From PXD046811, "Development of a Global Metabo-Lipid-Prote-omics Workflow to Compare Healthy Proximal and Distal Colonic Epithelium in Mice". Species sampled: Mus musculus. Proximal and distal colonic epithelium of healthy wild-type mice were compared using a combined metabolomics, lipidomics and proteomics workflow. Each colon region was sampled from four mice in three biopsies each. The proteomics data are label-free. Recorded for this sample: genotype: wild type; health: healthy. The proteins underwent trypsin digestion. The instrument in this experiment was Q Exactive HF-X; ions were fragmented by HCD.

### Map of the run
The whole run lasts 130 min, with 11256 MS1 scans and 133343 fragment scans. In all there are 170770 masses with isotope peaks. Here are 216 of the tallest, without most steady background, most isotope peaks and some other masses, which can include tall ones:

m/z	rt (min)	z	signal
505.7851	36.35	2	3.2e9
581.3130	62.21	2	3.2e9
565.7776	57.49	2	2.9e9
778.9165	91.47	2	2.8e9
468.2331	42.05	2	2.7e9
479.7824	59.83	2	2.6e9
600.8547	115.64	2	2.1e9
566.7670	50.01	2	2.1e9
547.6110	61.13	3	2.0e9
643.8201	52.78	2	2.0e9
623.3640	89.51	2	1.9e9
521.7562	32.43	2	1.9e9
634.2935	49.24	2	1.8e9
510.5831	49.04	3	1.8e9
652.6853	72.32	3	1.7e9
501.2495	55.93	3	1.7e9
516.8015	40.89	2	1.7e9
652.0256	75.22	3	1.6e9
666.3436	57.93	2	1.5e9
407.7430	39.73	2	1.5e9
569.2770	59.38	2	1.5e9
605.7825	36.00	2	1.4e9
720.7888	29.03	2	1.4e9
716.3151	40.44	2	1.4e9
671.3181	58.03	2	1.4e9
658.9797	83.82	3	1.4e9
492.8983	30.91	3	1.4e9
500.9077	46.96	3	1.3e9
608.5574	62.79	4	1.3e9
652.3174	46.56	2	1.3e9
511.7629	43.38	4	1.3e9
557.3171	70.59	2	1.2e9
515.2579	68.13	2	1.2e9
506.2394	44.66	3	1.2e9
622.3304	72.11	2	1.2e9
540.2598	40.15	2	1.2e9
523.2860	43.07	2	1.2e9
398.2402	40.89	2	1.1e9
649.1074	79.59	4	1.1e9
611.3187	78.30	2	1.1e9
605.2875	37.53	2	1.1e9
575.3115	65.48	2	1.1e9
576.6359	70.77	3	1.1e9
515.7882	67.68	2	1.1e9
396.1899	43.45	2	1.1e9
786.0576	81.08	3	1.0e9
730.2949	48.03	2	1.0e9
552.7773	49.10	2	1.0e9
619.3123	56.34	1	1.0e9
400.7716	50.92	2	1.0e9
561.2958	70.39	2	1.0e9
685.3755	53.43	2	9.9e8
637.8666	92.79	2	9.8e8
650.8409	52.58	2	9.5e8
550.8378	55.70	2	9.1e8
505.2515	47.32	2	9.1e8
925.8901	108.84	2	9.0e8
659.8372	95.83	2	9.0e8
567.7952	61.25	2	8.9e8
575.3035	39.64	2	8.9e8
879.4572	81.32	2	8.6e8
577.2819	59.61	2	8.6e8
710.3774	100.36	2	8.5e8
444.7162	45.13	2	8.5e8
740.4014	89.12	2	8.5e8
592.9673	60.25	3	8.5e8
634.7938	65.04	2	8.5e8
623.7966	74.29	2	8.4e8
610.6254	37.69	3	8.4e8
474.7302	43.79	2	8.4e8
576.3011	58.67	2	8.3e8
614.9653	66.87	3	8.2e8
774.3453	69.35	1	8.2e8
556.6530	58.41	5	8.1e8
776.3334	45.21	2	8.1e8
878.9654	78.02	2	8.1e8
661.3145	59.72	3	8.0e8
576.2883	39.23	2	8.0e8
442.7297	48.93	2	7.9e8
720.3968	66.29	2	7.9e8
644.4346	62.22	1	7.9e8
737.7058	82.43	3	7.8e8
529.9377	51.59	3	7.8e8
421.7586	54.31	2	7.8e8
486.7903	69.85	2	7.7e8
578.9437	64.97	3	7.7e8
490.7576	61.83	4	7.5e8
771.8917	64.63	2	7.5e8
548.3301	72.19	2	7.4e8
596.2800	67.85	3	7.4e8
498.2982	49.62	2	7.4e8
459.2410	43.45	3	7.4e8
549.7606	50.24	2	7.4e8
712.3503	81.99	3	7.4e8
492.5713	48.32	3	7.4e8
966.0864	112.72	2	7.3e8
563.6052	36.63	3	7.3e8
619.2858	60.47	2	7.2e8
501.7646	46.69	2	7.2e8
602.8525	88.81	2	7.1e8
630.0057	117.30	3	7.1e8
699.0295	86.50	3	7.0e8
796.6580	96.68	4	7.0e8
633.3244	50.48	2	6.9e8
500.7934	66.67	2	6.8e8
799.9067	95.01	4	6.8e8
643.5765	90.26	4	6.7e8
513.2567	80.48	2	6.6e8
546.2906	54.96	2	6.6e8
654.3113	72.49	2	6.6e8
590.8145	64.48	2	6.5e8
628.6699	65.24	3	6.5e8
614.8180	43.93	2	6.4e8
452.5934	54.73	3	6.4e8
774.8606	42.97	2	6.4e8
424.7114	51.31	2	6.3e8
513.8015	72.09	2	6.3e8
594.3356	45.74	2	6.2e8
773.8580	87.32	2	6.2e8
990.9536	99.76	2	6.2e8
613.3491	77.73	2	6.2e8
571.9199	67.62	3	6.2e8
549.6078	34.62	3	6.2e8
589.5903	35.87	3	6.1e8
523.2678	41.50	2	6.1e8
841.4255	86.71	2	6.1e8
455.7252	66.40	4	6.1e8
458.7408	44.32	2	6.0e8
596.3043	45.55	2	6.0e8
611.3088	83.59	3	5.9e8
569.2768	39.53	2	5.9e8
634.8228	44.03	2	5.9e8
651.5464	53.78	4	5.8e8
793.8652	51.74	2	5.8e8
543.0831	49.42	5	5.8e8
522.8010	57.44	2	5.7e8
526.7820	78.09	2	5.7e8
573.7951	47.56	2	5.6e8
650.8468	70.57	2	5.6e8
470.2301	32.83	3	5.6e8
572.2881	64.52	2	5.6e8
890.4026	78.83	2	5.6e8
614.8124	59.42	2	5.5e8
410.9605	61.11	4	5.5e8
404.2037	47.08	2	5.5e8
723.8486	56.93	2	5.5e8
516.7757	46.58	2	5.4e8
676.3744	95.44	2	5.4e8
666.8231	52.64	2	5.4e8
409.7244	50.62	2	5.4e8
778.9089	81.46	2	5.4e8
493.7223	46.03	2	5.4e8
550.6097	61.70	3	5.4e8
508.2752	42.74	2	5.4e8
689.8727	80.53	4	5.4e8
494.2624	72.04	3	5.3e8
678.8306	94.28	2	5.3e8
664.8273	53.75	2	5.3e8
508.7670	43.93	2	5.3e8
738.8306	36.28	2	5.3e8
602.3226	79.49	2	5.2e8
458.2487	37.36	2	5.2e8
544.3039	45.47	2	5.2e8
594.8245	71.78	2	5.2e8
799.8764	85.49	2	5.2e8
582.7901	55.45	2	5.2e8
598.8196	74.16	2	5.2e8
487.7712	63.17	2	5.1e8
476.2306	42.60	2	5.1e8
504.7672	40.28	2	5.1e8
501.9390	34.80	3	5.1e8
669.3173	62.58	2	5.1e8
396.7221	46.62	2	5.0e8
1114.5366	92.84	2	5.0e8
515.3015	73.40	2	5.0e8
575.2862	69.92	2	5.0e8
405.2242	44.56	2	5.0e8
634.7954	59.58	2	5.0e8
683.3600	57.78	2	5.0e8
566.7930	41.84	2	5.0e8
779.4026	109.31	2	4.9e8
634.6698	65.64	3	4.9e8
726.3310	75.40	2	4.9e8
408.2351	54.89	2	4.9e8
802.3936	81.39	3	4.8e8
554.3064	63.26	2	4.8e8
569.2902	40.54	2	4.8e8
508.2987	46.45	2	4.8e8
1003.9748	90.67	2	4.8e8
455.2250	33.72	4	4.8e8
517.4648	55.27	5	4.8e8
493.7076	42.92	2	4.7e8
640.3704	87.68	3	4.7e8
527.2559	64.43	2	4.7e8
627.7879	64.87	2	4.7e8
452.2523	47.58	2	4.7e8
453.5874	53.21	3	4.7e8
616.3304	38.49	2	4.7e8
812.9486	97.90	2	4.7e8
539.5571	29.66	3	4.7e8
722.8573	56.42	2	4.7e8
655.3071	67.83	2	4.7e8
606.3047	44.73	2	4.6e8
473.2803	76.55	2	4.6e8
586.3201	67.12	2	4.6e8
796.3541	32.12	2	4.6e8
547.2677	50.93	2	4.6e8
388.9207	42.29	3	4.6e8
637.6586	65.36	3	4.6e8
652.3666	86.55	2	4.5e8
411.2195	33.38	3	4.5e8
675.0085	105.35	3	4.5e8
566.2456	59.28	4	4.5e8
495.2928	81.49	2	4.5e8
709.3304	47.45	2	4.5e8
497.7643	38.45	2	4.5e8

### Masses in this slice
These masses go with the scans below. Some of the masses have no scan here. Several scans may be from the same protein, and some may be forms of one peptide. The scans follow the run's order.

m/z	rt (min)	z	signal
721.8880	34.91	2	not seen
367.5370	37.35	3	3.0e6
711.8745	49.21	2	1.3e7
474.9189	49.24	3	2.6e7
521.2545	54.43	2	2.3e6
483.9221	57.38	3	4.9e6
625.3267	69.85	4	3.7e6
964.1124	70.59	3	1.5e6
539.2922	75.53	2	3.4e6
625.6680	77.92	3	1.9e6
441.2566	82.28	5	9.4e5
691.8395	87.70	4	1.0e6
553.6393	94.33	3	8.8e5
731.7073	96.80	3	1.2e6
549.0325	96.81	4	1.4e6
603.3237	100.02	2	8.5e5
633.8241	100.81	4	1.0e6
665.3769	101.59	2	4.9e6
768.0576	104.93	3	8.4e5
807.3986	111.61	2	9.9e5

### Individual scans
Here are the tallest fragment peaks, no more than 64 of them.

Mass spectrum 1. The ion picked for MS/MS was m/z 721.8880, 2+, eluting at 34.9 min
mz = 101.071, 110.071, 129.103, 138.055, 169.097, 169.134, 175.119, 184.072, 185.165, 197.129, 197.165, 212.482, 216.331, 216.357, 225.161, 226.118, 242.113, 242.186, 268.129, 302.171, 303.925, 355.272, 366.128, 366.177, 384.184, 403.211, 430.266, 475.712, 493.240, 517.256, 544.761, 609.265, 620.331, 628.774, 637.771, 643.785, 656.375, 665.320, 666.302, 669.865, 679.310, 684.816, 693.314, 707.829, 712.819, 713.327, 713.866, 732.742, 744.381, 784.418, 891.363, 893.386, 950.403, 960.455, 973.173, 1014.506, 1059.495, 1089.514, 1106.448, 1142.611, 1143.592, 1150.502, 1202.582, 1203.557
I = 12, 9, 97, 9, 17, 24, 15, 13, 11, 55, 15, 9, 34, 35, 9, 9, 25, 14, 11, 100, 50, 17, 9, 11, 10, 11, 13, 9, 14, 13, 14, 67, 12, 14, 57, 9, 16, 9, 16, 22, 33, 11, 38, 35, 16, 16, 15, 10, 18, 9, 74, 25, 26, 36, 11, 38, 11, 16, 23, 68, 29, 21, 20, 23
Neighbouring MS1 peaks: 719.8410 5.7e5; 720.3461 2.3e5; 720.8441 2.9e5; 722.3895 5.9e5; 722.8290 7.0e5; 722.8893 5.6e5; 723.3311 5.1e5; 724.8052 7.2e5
Candidate: none found

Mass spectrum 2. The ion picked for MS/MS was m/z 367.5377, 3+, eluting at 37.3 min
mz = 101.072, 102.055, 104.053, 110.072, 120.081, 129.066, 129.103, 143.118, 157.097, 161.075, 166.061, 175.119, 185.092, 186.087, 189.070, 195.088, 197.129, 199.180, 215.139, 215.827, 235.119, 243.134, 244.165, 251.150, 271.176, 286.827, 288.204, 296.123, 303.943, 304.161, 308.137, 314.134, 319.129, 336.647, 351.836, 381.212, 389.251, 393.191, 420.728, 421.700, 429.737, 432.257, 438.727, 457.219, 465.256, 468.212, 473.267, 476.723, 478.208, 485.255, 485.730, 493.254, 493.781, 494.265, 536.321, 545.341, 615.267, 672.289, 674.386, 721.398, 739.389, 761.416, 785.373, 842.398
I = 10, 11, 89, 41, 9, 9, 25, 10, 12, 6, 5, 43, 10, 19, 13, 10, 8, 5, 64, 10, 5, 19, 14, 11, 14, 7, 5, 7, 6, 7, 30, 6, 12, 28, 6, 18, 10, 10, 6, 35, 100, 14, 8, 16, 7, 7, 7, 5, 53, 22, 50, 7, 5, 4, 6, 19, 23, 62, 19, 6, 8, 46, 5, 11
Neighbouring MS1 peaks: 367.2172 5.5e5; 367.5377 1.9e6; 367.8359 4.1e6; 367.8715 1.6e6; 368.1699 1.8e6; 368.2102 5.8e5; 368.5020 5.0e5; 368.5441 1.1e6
Candidate: LEPSELKER
Assignment confidence: 0.99
Other possibilities: -
Source protein: Serine/arginine repetitive matrix protein 2 (Srrm2, Q8BTI8)
Fragment annotation: 102.055: imm E, 175.119: y1, 215.139: a2, 243.134: b2, 286.827: y7 3+, 296.123: int EPS-H2O, 304.161: y2, 314.134: int EPS, 381.212: y6 2+, 420.728: y7-H2O 2+, 429.737: y7 2+, 432.257: y3, 485.255: y8-H2O 2+, 494.265: y8 2+, 545.341: y4, 674.386: y5, 761.416: y6
Further peaks fit a co-eluting peptide: MGAGLGHGMDR, charge 3, m/z 367.84; its peaks: 189.070: b2, 478.208: y4, 615.267: y5, 672.289: y6, 785.373: y7, 842.398: y8

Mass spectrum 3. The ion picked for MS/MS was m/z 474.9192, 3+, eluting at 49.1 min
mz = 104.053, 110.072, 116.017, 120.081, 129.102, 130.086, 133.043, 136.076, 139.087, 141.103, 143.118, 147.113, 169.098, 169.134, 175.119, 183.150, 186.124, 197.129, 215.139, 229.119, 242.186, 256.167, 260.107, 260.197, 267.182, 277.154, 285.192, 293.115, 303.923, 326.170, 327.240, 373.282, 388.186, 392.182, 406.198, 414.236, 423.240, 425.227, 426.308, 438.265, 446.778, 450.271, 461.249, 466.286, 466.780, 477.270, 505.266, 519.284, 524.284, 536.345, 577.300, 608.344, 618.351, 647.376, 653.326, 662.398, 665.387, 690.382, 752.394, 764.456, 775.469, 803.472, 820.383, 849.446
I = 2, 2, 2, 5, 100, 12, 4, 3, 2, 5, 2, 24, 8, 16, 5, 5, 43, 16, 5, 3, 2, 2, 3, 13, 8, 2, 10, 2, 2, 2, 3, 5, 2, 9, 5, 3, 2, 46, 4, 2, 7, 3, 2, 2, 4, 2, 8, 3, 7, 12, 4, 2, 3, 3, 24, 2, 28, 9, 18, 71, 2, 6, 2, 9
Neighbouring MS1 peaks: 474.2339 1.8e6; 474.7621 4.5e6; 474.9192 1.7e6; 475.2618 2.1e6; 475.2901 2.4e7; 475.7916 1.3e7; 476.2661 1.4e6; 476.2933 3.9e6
Candidate: KVVVC(cam)DNGTGFVK
Assignment confidence: 0.90
Other possibilities: -
Source protein: Actin-related protein 2 (Actr2, P61161)
Fragment annotation: 120.081: imm F, 129.102: y1-H2O, 130.086: y1-NH3, 133.043: imm C(cam), 147.113: y1, 197.129: y3 2+, 327.240: b3, 426.308: b4, 450.271: y4, 608.344: y6, 820.383: y8-NH3
Further peaks fit a co-eluting peptide: GKVEYLLK, charge 2, m/z 475.29; its peaks: 186.124: b2, 260.197: y2, 285.192: b3, 373.282: y3, 414.236: b4, 536.345: y4, 577.300: b5, 665.387: y5, 690.382: b6, 764.456: y6, 803.472: b7

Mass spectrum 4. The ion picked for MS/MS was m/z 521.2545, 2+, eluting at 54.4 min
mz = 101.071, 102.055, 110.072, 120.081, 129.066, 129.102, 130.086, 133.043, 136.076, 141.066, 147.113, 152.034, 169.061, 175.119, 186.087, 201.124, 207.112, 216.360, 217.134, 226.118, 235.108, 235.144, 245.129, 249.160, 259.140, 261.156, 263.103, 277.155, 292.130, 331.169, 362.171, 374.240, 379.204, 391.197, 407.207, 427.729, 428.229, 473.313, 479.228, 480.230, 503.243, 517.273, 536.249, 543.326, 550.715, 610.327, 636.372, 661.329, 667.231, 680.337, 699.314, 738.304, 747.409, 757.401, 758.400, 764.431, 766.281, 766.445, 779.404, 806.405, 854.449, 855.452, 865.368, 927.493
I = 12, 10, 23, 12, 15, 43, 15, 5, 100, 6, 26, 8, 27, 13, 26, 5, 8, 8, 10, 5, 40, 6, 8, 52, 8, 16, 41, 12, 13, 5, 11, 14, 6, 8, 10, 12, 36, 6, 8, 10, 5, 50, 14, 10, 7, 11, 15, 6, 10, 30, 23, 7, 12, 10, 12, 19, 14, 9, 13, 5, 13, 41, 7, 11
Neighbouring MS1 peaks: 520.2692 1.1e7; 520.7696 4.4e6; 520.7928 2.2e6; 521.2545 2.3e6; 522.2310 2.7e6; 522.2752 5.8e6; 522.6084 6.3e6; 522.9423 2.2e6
Candidate: DFVYPSSAR
Assignment confidence: 0.98
Other possibilities: -
Source protein: Vinexin (Sorbs3, Q9R1Z8)
Fragment annotation: 120.081: imm F, 136.076: imm Y, 175.119: y1, 235.108: a2, 259.140: y5 2+, 263.103: b2, 362.171: b3, 517.273: y5, 680.337: y6, 779.404: y7
Further peaks fit a co-eluting peptide: IYQYVINK, charge 2, m/z 520.79; its peaks: 147.113: y1, 261.156: y2, 277.155: b2, 374.240: y3, 636.372: y5, 764.431: y6, 927.493: y7

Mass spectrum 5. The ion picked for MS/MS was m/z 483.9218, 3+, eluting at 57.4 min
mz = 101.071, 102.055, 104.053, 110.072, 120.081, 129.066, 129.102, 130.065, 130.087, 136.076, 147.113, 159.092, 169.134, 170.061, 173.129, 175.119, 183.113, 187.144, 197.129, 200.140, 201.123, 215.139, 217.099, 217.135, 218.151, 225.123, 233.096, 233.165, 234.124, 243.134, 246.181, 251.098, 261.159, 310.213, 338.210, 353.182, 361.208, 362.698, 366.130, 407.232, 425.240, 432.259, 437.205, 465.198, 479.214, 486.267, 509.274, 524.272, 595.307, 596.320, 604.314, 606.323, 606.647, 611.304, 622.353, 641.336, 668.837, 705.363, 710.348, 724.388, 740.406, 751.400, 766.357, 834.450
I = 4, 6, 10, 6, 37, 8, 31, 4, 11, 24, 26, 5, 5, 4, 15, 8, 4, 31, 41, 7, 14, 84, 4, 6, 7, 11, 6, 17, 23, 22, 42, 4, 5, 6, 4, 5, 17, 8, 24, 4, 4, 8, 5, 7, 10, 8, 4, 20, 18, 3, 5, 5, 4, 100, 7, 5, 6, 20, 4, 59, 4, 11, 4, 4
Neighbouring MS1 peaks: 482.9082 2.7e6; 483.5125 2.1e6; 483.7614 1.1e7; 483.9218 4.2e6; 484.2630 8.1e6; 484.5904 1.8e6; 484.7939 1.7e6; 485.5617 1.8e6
Candidate: LFGGSFTHQASVAK
Assignment confidence: 0.90
Other possibilities: -
Source protein: Tripeptidyl-peptidase 1 (Tpp1, O89023)
Fragment annotation: 101.071: imm Q, 110.072: imm H, 120.081: imm F, 129.102: y1-H2O, 130.087: y1-NH3, 147.113: y1, 200.140: y2-H2O, 201.123: y2-NH3, 218.151: y2, 233.165: a2, 261.159: b2, 595.307: y12 2+, 668.837: y13 2+, 710.348: b7, 740.406: y7

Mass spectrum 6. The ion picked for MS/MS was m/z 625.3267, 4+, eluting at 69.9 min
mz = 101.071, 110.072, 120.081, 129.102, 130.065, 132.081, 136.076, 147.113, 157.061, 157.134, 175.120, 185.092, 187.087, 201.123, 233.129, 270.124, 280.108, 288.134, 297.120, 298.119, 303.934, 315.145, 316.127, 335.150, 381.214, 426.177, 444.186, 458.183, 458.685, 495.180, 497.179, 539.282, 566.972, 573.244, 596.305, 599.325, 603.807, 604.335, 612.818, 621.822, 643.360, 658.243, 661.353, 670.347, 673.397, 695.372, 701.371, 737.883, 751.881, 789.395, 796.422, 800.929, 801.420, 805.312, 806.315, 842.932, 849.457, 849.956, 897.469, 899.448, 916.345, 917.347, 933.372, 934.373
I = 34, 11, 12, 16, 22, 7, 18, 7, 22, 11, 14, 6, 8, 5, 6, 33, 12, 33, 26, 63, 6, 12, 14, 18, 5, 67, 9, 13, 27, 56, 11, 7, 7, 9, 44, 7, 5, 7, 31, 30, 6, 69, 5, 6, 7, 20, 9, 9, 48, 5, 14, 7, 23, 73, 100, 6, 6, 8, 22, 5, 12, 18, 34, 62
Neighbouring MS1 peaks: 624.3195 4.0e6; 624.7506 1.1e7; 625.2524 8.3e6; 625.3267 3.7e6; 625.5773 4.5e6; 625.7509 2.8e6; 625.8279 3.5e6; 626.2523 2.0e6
Candidate: HKFRPSFPASSPYVTTVGGTSFK
Assignment confidence: 0.90
Other possibilities: -
Source protein: Tripeptidyl-peptidase 1 (Tpp1, O89023)
Fragment annotation: 110.072: imm H, 120.081: imm F, 129.102: y1-H2O, 136.076: imm Y, 147.113: y1, 381.214: y3, 539.282: y5, 596.305: y6, 612.818: b11-H2O 2+, 621.822: b11 2+, 661.353: int PYVTTV, 670.347: b12 2+, 695.372: y7, 751.881: b13 2+, 796.422: y8, 801.420: b14 2+, 842.932: b15-H2O 2+, 897.469: y9
Further peaks fit a co-eluting peptide: EWQFYC(cam)C(cam)R, charge 2, m/z 624.75; its peaks: 175.120: y1, 316.127: b2, 335.150: y2, 444.186: b3, 495.180: y3, 658.243: y4, 805.312: y5, 933.372: y6

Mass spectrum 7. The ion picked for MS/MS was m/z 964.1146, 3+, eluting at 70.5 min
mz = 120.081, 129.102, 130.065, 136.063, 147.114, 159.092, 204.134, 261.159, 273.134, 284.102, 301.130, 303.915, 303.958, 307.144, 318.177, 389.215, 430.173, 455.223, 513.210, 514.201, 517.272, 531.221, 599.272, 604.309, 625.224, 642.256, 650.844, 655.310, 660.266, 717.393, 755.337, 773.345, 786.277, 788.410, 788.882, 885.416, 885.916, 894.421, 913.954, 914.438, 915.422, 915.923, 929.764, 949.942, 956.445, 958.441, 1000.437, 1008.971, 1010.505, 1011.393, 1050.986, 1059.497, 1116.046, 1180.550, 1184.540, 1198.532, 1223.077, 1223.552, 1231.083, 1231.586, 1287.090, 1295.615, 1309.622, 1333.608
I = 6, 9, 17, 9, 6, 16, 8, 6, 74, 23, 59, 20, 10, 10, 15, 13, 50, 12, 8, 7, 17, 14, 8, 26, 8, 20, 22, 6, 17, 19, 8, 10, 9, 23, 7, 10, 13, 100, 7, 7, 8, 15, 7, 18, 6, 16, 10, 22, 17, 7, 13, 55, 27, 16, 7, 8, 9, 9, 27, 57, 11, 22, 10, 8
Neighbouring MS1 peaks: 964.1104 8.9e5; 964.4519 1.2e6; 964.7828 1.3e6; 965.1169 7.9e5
Candidate: NWETEITTQPDGGKAENC(cam)AALSGAANGK
Assignment confidence: 0.99
Other possibilities: -
Source protein: Tetranectin (Clec3b, P43025)
Fragment annotation: 129.102: y1-H2O, 147.114: y1, 159.092: imm W, 204.134: y2, 273.134: a2, 284.102: b2-NH3, 301.130: b2, 318.177: y3, 389.215: y4, 430.173: b3, 455.223: int PDGGK, 513.210: b4-H2O, 514.201: b4-NH3, 517.272: y6, 531.221: b4, 604.309: y7, 642.256: b5-H2O, 660.266: b5, 717.393: y8, 755.337: b6-H2O, 773.345: b6, 885.416: y19-H2O 2+, 885.916: y19-NH3 2+, 894.421: y19 2+, 949.942: y20-NH3 2+, 958.441: y20 2+, 1008.971: y21 2+, 1050.986: y22-NH3 2+, 1059.497: y22 2+, 1116.046: y23 2+, 1180.550: y24 2+, 1231.083: y25 2+, 1231.586: y25 2+ isotope, 1287.090: b25 2+, 1295.615: y26 2+, 1333.608: y14

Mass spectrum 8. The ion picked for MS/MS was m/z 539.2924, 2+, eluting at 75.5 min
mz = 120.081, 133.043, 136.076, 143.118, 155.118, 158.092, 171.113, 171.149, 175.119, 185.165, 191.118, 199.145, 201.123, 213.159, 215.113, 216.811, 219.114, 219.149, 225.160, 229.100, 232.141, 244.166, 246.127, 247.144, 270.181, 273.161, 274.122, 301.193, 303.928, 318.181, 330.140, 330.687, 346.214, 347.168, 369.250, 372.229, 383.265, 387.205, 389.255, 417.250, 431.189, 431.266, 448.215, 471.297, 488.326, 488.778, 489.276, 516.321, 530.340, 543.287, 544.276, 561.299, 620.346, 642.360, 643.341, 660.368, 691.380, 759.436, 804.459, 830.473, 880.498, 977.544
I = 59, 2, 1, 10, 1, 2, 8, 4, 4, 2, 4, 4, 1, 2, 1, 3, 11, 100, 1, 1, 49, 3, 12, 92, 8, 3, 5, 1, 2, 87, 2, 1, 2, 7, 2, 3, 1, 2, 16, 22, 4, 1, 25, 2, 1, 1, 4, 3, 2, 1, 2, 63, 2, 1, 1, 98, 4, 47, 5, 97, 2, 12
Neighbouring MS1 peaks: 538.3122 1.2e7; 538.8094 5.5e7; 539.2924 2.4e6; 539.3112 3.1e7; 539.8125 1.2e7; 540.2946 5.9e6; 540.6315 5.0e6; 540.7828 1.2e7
Candidate: C(cam)LLAFTQPK
Assignment confidence: 0.90
Other possibilities: -
Source protein: Tetranectin (Clec3b, P43025)
Fragment annotation: 120.081: imm F, 133.043: a1, 244.166: y2, 246.127: a2, 274.122: b2, 372.229: y3, 387.205: b3, 620.346: y5, 691.380: y6, 804.459: y7
Further peaks fit a co-eluting peptide: VFAVVITDGR, charge 2, m/z 538.81; its peaks: 175.119: y1, 232.141: y2, 247.144: b2, 318.181: b3, 347.168: y3, 417.250: b4, 448.215: y4, 516.321: b5, 561.299: y5, 660.368: y6, 759.436: y7, 830.473: y8, 977.544: y9

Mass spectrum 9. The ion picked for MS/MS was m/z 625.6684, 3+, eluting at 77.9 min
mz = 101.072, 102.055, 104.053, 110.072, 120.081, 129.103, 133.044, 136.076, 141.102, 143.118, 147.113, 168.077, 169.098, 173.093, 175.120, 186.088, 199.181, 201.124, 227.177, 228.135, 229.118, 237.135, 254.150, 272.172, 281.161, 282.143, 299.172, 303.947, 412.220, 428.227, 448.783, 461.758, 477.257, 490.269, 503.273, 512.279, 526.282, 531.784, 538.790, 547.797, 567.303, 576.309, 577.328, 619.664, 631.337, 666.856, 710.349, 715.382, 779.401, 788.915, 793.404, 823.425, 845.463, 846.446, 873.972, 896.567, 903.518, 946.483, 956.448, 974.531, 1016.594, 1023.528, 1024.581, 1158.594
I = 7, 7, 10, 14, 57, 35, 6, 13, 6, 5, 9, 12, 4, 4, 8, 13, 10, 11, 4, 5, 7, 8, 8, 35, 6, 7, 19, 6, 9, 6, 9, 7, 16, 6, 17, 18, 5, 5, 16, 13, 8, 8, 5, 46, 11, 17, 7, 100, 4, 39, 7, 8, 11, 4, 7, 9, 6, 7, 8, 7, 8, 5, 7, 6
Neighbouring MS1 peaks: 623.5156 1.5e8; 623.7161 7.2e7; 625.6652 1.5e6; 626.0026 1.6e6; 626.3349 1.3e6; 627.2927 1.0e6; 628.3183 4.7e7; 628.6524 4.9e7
Candidate: QGIFPASYVQINREPR
Assignment confidence: 0.99
Other possibilities: -
Source protein: Vinexin (Sorbs3, Q9R1Z8)
Fragment annotation: 101.072: a1, 102.055: imm E, 120.081: imm F, 136.076: imm Y, 141.102: int PA-CO, 168.077: b2-H2O, 169.098: int PA, 175.120: y1, 186.088: b2, 228.135: int VQ, 272.172: y2, 281.161: b3-H2O, 282.143: b3-NH3, 299.172: b3, 428.227: b4-H2O, 526.282: y13 3+, 619.664: parent-H2O 3+, 631.337: y10 2+, 666.856: y11 2+, 715.382: y12 2+, 788.915: y13 2+, 793.404: b14-H2O 2+, 845.463: y14 2+, 873.972: y15 2+

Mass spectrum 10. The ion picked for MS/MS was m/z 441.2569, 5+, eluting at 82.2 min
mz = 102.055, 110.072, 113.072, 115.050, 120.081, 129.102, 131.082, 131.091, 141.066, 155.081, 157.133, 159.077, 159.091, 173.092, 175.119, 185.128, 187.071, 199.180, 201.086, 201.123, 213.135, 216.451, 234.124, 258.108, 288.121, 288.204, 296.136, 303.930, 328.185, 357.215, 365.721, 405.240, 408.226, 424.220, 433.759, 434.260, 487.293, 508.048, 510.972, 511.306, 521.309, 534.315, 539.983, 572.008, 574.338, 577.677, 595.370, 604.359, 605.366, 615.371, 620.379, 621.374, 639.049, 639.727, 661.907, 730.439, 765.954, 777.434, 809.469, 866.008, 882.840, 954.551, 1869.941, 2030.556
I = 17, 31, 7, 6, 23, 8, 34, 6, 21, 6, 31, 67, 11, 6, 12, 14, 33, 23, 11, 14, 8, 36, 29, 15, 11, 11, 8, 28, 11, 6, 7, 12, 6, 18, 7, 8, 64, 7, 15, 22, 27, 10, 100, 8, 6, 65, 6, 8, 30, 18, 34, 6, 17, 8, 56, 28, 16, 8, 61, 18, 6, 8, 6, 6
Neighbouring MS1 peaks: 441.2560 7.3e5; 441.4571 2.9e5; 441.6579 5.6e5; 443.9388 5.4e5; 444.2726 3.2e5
Candidate: TGEALISAHLVRPYVGIHLR
Assignment confidence: 0.99
Other possibilities: -
Source protein: GDP-fucose protein O-fucosyltransferase 1 (Pofut1, Q91ZW2)
Fragment annotation: 102.055: imm E, 110.072: imm H, 131.082: a2, 141.066: b2-H2O, 157.133: int AL-CO, 159.077: b2, 173.092: int EA-CO, 175.119: y1, 185.128: int AL, 187.071: int GE, 201.086: int EA, 201.123: int IS, 213.135: y3 2+, 258.108: int GEA, 288.121: b3, 288.204: y2, 296.136: int SAH, 487.293: y12 3+, 510.972: y13 3+, 511.306: y13 3+ isotope, 539.983: y14 3+, 577.677: y15 3+, 595.370: y5, 605.366: y10 2+, 615.371: y16 3+, 639.049: y17 3+, 661.907: y11 2+, 730.439: y12 2+, 765.954: y13 2+, 809.469: y14 2+, 866.008: y15 2+, 954.551: y8

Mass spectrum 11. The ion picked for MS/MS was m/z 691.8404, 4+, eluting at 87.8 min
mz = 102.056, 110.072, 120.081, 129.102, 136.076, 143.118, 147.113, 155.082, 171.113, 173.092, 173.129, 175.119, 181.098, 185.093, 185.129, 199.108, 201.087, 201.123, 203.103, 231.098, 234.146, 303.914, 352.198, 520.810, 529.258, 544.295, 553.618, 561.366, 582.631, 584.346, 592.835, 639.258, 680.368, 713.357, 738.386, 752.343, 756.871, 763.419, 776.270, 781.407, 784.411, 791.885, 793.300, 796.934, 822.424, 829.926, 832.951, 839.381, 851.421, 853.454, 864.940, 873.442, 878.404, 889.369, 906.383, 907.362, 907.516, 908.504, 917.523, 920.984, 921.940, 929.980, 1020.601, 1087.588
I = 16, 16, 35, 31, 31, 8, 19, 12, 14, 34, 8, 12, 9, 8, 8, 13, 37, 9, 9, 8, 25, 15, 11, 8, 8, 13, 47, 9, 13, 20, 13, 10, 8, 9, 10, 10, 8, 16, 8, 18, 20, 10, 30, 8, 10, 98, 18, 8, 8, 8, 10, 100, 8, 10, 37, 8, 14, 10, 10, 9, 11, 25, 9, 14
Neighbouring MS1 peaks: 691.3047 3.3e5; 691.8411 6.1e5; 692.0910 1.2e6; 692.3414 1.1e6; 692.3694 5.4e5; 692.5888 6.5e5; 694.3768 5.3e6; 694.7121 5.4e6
Candidate: AEEGYENLLSPSDM(ox)AHIKSDTLISK
Assignment confidence: 0.90
Other possibilities: -
Source protein: Alpha-2-macroglobulin receptor-associated protein (Lrpap1, P55302)
Fragment annotation: 102.056: imm E, 110.072: imm H, 129.102: y1-H2O, 136.076: imm Y, 147.113: y1, 173.092: a2, 173.129: int LS-CO, 185.093: int SP, 201.087: b2, 201.123: int LS, 234.146: y2, 553.618: y15 3+, 561.366: y5, 582.631: y16 3+, 680.368: y12 2+, 763.419: y7, 776.270: b7-NH3, 781.407: y14 2+, 793.300: b7, 829.926: y15 2+, 873.442: y16 2+, 906.383: b8, 920.984: y17-H2O 2+, 929.980: y17 2+

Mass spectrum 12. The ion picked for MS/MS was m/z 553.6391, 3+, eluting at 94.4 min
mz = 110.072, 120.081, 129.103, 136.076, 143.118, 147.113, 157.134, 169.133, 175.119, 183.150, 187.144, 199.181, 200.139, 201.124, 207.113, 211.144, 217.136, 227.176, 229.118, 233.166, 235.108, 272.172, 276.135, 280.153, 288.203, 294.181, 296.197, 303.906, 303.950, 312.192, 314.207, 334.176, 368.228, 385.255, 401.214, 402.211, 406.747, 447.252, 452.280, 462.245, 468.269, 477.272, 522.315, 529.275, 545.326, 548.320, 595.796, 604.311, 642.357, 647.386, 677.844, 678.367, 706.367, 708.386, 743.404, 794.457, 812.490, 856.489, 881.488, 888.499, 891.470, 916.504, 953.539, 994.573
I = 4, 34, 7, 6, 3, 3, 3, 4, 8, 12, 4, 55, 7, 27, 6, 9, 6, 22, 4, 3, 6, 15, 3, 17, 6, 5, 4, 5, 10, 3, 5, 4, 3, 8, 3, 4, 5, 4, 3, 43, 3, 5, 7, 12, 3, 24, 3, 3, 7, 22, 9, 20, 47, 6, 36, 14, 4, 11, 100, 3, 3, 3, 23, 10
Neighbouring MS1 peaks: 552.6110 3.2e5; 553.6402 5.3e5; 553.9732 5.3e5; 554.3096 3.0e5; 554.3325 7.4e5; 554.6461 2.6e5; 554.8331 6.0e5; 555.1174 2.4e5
Candidate: RSAFPFPITLQEPR
Assignment confidence: 0.99
Other possibilities: -
Source protein: Vinexin (Sorbs3, Q9R1Z8)
Fragment annotation: 120.081: imm F, 175.119: y1, 272.172: y2, 280.153: b5 2+, 294.181: int PIT-H2O, 312.192: int PIT, 401.214: y3, 402.211: b7 2+, 462.245: b4, 468.269: y8-H2O 2+, 477.272: y8 2+, 529.275: y4, 642.357: y5, 678.367: a6, 706.367: b6, 708.386: y12 2+, 743.404: y6, 856.489: y7, 916.504: b8, 953.539: y8
Further peaks fit a co-eluting peptide: ILSFVYPIR, charge 2, m/z 554.33; its peaks: 227.176: b2, 288.203: y2, 314.207: b3, 385.255: y3, 548.320: y4, 647.386: y5, 794.457: y6, 881.488: y7, 994.573: y8

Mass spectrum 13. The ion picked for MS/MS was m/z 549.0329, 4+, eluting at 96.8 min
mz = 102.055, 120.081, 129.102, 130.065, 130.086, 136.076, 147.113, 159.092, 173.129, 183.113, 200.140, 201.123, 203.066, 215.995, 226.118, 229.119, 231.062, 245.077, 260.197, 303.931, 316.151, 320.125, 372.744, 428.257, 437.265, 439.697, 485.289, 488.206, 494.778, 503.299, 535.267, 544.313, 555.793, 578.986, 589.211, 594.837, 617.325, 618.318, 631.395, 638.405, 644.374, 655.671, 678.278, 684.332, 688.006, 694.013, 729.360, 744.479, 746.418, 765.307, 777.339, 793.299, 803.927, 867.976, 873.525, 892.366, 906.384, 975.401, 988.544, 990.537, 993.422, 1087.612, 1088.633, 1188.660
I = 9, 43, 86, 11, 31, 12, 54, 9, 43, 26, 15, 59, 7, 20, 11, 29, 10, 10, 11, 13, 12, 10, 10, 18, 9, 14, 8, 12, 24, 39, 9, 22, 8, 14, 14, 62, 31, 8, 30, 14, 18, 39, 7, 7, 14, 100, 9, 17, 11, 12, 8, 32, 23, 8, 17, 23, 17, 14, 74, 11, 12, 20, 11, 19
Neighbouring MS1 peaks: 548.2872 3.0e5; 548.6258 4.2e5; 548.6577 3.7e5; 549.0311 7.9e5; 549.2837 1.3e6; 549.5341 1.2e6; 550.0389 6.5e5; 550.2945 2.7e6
Candidate: IDDDKDGFVTVDELKGWIK
Assignment confidence: 0.99
Other possibilities: -
Source protein: Calumenin (Calu, O35887)
Fragment annotation: 102.055: imm E, 120.081: imm F, 129.102: y1-H2O, 130.086: y1-NH3, 147.113: y1, 159.092: imm W, 201.123: a2, 203.066: int DD-CO, 229.119: b2, 231.062: int DD, 245.077: int DE, 260.197: y2, 316.151: a3, 320.125: int DGF, 372.744: y6 2+, 428.257: y7-H2O 2+, 437.265: y7 2+, 485.289: y4-H2O, 494.778: y8 2+, 503.299: y4, 544.313: y9 2+, 578.986: y15 3+, 594.837: y10 2+, 617.325: y16 3+, 631.395: y5, 644.374: y11 2+, 655.671: y17 3+, 694.013: y18 3+, 744.479: y6, 746.418: y13 2+, 803.927: y14 2+, 867.976: y15 2+, 873.525: y7, 906.384: b8, 988.544: y8, 1087.612: y9, 1188.660: y10

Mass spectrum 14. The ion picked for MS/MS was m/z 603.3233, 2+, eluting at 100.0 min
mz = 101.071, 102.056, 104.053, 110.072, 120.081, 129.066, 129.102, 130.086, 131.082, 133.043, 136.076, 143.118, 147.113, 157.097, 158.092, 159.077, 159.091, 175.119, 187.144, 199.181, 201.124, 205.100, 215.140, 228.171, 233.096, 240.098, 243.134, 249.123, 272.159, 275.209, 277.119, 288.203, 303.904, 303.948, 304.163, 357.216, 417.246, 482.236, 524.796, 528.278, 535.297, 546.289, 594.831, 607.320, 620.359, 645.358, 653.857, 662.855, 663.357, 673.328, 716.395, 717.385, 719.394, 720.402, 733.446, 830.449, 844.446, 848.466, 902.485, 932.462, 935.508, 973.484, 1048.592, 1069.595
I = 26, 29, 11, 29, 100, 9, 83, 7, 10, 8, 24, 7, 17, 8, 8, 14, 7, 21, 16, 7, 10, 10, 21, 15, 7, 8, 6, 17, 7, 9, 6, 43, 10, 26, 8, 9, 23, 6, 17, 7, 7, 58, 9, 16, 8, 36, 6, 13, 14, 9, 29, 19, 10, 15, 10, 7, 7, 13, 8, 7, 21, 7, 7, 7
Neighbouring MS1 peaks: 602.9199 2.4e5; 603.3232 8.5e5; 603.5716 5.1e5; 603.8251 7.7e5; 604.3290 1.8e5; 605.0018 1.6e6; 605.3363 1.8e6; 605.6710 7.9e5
Candidate: ILHDFYIER
Assignment confidence: 0.85
Other possibilities: -
Source protein: RNA polymerase II-associated protein 3 (Rpap3, Q9D706)
Fragment annotation: 102.056: imm E, 110.072: imm H, 120.081: imm F, 136.076: imm Y, 158.092: y1-NH3, 175.119: y1, 199.181: a2, 304.163: y2, 417.246: y3, 902.485: b7

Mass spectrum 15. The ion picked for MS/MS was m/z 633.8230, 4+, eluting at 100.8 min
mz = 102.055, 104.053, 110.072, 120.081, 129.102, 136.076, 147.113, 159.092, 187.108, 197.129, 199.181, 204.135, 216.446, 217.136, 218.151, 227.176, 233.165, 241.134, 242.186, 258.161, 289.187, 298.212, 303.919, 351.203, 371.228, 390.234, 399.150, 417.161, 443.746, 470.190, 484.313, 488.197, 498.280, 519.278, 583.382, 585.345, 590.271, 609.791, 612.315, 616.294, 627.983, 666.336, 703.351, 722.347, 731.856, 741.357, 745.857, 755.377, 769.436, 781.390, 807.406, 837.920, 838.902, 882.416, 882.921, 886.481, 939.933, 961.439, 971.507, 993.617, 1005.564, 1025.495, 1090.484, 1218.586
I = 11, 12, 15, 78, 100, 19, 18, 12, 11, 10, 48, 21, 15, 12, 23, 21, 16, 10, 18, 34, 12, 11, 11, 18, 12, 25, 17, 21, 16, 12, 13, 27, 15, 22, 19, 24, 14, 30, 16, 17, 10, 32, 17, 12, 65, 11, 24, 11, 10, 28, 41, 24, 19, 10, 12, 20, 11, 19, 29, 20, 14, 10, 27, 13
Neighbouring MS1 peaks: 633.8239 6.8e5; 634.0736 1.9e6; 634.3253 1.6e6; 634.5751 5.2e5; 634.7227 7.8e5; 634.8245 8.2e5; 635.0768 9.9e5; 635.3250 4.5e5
Candidate: LKEIVADSDVMLKEGYENFFGK
Assignment confidence: 0.99
Other possibilities: -
Source protein: Cytosolic 5'-nucleotidase 3A (Nt5c3a, Q9D020)
Fragment annotation: 102.055: imm E, 104.053: imm M, 120.081: imm F, 129.102: y1-H2O, 136.076: imm Y, 147.113: y1, 187.108: y2-NH3, 204.135: y2, 242.186: b2, 351.203: y3, 371.228: b3, 417.161: int DSDV, 484.313: b4, 583.382: b5, 609.791: y10 2+, 612.315: y5, 666.336: y11 2+, 731.856: y12 2+, 741.357: y6, 781.390: y13 2+, 838.902: y14 2+, 882.416: y15 2+, 882.921: y15 2+ isotope, 939.933: y16 2+, 961.439: y8, 971.507: b9, 1090.484: y9, 1218.586: y10

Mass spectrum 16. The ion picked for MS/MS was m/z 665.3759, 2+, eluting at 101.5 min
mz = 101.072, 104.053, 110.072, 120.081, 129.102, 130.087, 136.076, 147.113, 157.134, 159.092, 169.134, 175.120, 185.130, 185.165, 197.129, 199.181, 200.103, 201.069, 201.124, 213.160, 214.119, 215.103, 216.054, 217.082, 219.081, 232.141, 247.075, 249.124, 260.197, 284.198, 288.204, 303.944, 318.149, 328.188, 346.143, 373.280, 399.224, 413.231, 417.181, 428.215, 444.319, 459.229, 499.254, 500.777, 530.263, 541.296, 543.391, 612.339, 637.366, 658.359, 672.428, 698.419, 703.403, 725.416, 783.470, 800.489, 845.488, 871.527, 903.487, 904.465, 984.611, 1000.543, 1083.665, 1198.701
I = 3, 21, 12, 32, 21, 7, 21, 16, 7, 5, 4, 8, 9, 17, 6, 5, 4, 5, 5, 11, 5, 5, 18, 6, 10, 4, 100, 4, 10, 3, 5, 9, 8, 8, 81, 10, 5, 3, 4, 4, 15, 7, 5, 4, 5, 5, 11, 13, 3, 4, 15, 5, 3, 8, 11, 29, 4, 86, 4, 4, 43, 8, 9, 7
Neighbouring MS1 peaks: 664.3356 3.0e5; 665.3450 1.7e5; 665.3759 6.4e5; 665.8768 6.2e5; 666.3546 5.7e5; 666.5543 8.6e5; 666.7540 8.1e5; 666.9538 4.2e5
Candidate: MDVLAQEVALLK
Assignment confidence: 0.99
Other possibilities: -
Source protein: Tetranectin (Clec3b, P43025)
Fragment annotation: 101.072: imm Q, 104.053: imm M, 129.102: y1-H2O, 130.087: y1-NH3, 147.113: y1, 157.134: int LA-CO, 185.130: int LA, 185.165: int VL-CO, 200.103: int AQ, 213.160: int VL, 215.103: int DV, 219.081: a2, 247.075: b2, 260.197: y2, 284.198: int VLA, 318.149: a3, 328.188: int DVL, 346.143: b3, 373.280: y3, 399.224: int DVLA, 428.215: int AQEV, 444.319: y4, 459.229: b4, 530.263: b5, 543.391: y5, 672.428: y6, 783.470: y7-NH3, 800.489: y7, 871.527: y8, 984.611: y9, 1083.665: y10, 1198.701: y11

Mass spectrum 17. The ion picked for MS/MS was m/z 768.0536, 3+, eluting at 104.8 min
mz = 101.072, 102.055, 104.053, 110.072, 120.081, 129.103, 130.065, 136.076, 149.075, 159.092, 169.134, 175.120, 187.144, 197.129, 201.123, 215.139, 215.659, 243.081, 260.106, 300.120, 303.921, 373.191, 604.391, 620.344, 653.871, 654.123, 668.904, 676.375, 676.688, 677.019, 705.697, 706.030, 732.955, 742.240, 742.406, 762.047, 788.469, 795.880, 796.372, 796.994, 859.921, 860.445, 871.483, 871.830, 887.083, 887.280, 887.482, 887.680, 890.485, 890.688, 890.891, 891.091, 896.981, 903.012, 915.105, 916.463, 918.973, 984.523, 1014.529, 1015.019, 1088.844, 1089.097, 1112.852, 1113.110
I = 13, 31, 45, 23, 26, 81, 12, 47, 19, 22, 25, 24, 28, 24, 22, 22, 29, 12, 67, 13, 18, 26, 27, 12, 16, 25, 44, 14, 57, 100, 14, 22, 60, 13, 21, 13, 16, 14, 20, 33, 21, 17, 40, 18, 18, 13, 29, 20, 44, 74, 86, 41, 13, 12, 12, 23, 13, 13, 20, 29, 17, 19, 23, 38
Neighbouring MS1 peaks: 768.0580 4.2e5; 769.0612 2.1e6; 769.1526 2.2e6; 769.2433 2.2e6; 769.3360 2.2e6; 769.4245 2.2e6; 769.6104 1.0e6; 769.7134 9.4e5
Candidate: WSPVIKDVMEDVVEDRLDR as its M+1 isotope
Assignment confidence: 0.80
Other possibilities: -
Source protein: Syntaxin-binding protein 2 (Stxbp2, Q64324), if the peptide is right
Fragment annotation: 102.055: imm E, 104.053: imm M, 159.092: imm W, 175.120: y1, 676.688: y17 3+, 677.019: y17 3+ isotope, 705.697: y18 3+, 706.030: y18 3+ isotope, 762.047: parent-NH3 3+, 795.880: y13 2+, 859.921: y14 2+, 916.463: y15 2+, 984.523: y8-NH3, 1014.529: y17 2+

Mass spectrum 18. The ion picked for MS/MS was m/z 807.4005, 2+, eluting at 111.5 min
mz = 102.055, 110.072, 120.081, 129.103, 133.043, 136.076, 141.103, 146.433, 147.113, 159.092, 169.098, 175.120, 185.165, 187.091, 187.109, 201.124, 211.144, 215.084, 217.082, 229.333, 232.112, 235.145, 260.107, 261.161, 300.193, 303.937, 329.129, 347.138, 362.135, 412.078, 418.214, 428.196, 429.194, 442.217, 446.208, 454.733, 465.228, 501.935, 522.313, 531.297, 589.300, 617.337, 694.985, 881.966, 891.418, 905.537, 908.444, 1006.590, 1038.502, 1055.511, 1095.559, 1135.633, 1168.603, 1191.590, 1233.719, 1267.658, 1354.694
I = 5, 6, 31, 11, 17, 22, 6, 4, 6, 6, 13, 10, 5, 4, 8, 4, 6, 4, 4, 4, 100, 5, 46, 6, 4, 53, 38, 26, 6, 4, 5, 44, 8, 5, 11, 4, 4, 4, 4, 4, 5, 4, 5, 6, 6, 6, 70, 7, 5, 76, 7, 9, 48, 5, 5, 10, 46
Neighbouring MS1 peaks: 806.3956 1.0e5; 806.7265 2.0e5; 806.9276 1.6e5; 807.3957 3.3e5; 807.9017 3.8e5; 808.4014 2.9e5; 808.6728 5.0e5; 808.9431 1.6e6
Candidate: C(cam)VSVIFPTWYWR
Assignment confidence: 0.99
Other possibilities: -
Source protein: Mas-related G-protein coupled receptor member F (Mrgprf, Q8VCJ6)
Fragment annotation: 120.081: imm F, 133.043: a1, 136.076: imm Y, 159.092: imm W, 169.098: int VS-H2O, 175.120: y1, 187.109: int VS, 232.112: a2, 260.107: b2, 261.161: int IF, 300.193: int SVI, 329.129: b3-H2O, 347.138: b3, 418.214: a4, 428.196: b4-H2O, 446.208: b4, 891.418: y6-NH3, 908.444: y6, 1055.511: y7, 1168.603: y8, 1267.658: y9, 1354.694: y10

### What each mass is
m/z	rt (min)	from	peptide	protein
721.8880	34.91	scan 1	unlabelled	-
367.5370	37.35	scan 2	LEPSELKER	Srrm2
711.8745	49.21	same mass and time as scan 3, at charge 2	KVVVC(cam)DNGTGFVK	Actr2
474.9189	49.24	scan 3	KVVVC(cam)DNGTGFVK	Actr2
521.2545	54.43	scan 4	DFVYPSSAR	Sorbs3
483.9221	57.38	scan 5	LFGGSFTHQASVAK	Tpp1
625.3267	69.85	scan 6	HKFRPSFPASSPYVTTVGGTSFK	Tpp1
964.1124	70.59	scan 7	NWETEITTQPDGGKAENC(cam)AALSGAANGK	Clec3b
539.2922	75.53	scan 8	C(cam)LLAFTQPK	Clec3b
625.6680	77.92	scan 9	QGIFPASYVQINREPR	Sorbs3
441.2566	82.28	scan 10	TGEALISAHLVRPYVGIHLR	Pofut1
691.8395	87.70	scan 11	AEEGYENLLSPSDM(ox)AHIKSDTLISK	Lrpap1
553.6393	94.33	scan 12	RSAFPFPITLQEPR	Sorbs3
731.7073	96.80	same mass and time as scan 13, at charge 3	IDDDKDGFVTVDELKGWIK	Calu
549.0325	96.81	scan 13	IDDDKDGFVTVDELKGWIK	Calu
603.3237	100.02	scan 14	ILHDFYIER	Rpap3
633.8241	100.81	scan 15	LKEIVADSDVMLKEGYENFFGK	Nt5c3a
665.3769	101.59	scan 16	MDVLAQEVALLK	Clec3b
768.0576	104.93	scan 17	WSPVIKDVMEDVVEDRLDR as its M+1 isotope (uncertain)	Stxbp2, if the peptide is right
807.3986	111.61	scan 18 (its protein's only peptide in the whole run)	C(cam)VSVIFPTWYWR	Mrgprf (rests on one peptide)

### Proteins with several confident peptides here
- Scans 4, 9 and 12: 3 peptides of Vinexin (Sorbs3, Q9R1Z8). These scans cover residues 419-427, 566-581 and 627-640 of its 733 residues.
- Scans 5 and 6: 2 peptides of Tripeptidyl-peptidase 1 (Tpp1, O89023). These scans cover residues 245-258 and 371-393 of its 562 residues.
- Scans 7, 8 and 16: 3 peptides of Tetranectin (Clec3b, P43025). These scans cover residues 51-62, 81-89 and 156-183 of its 202 residues.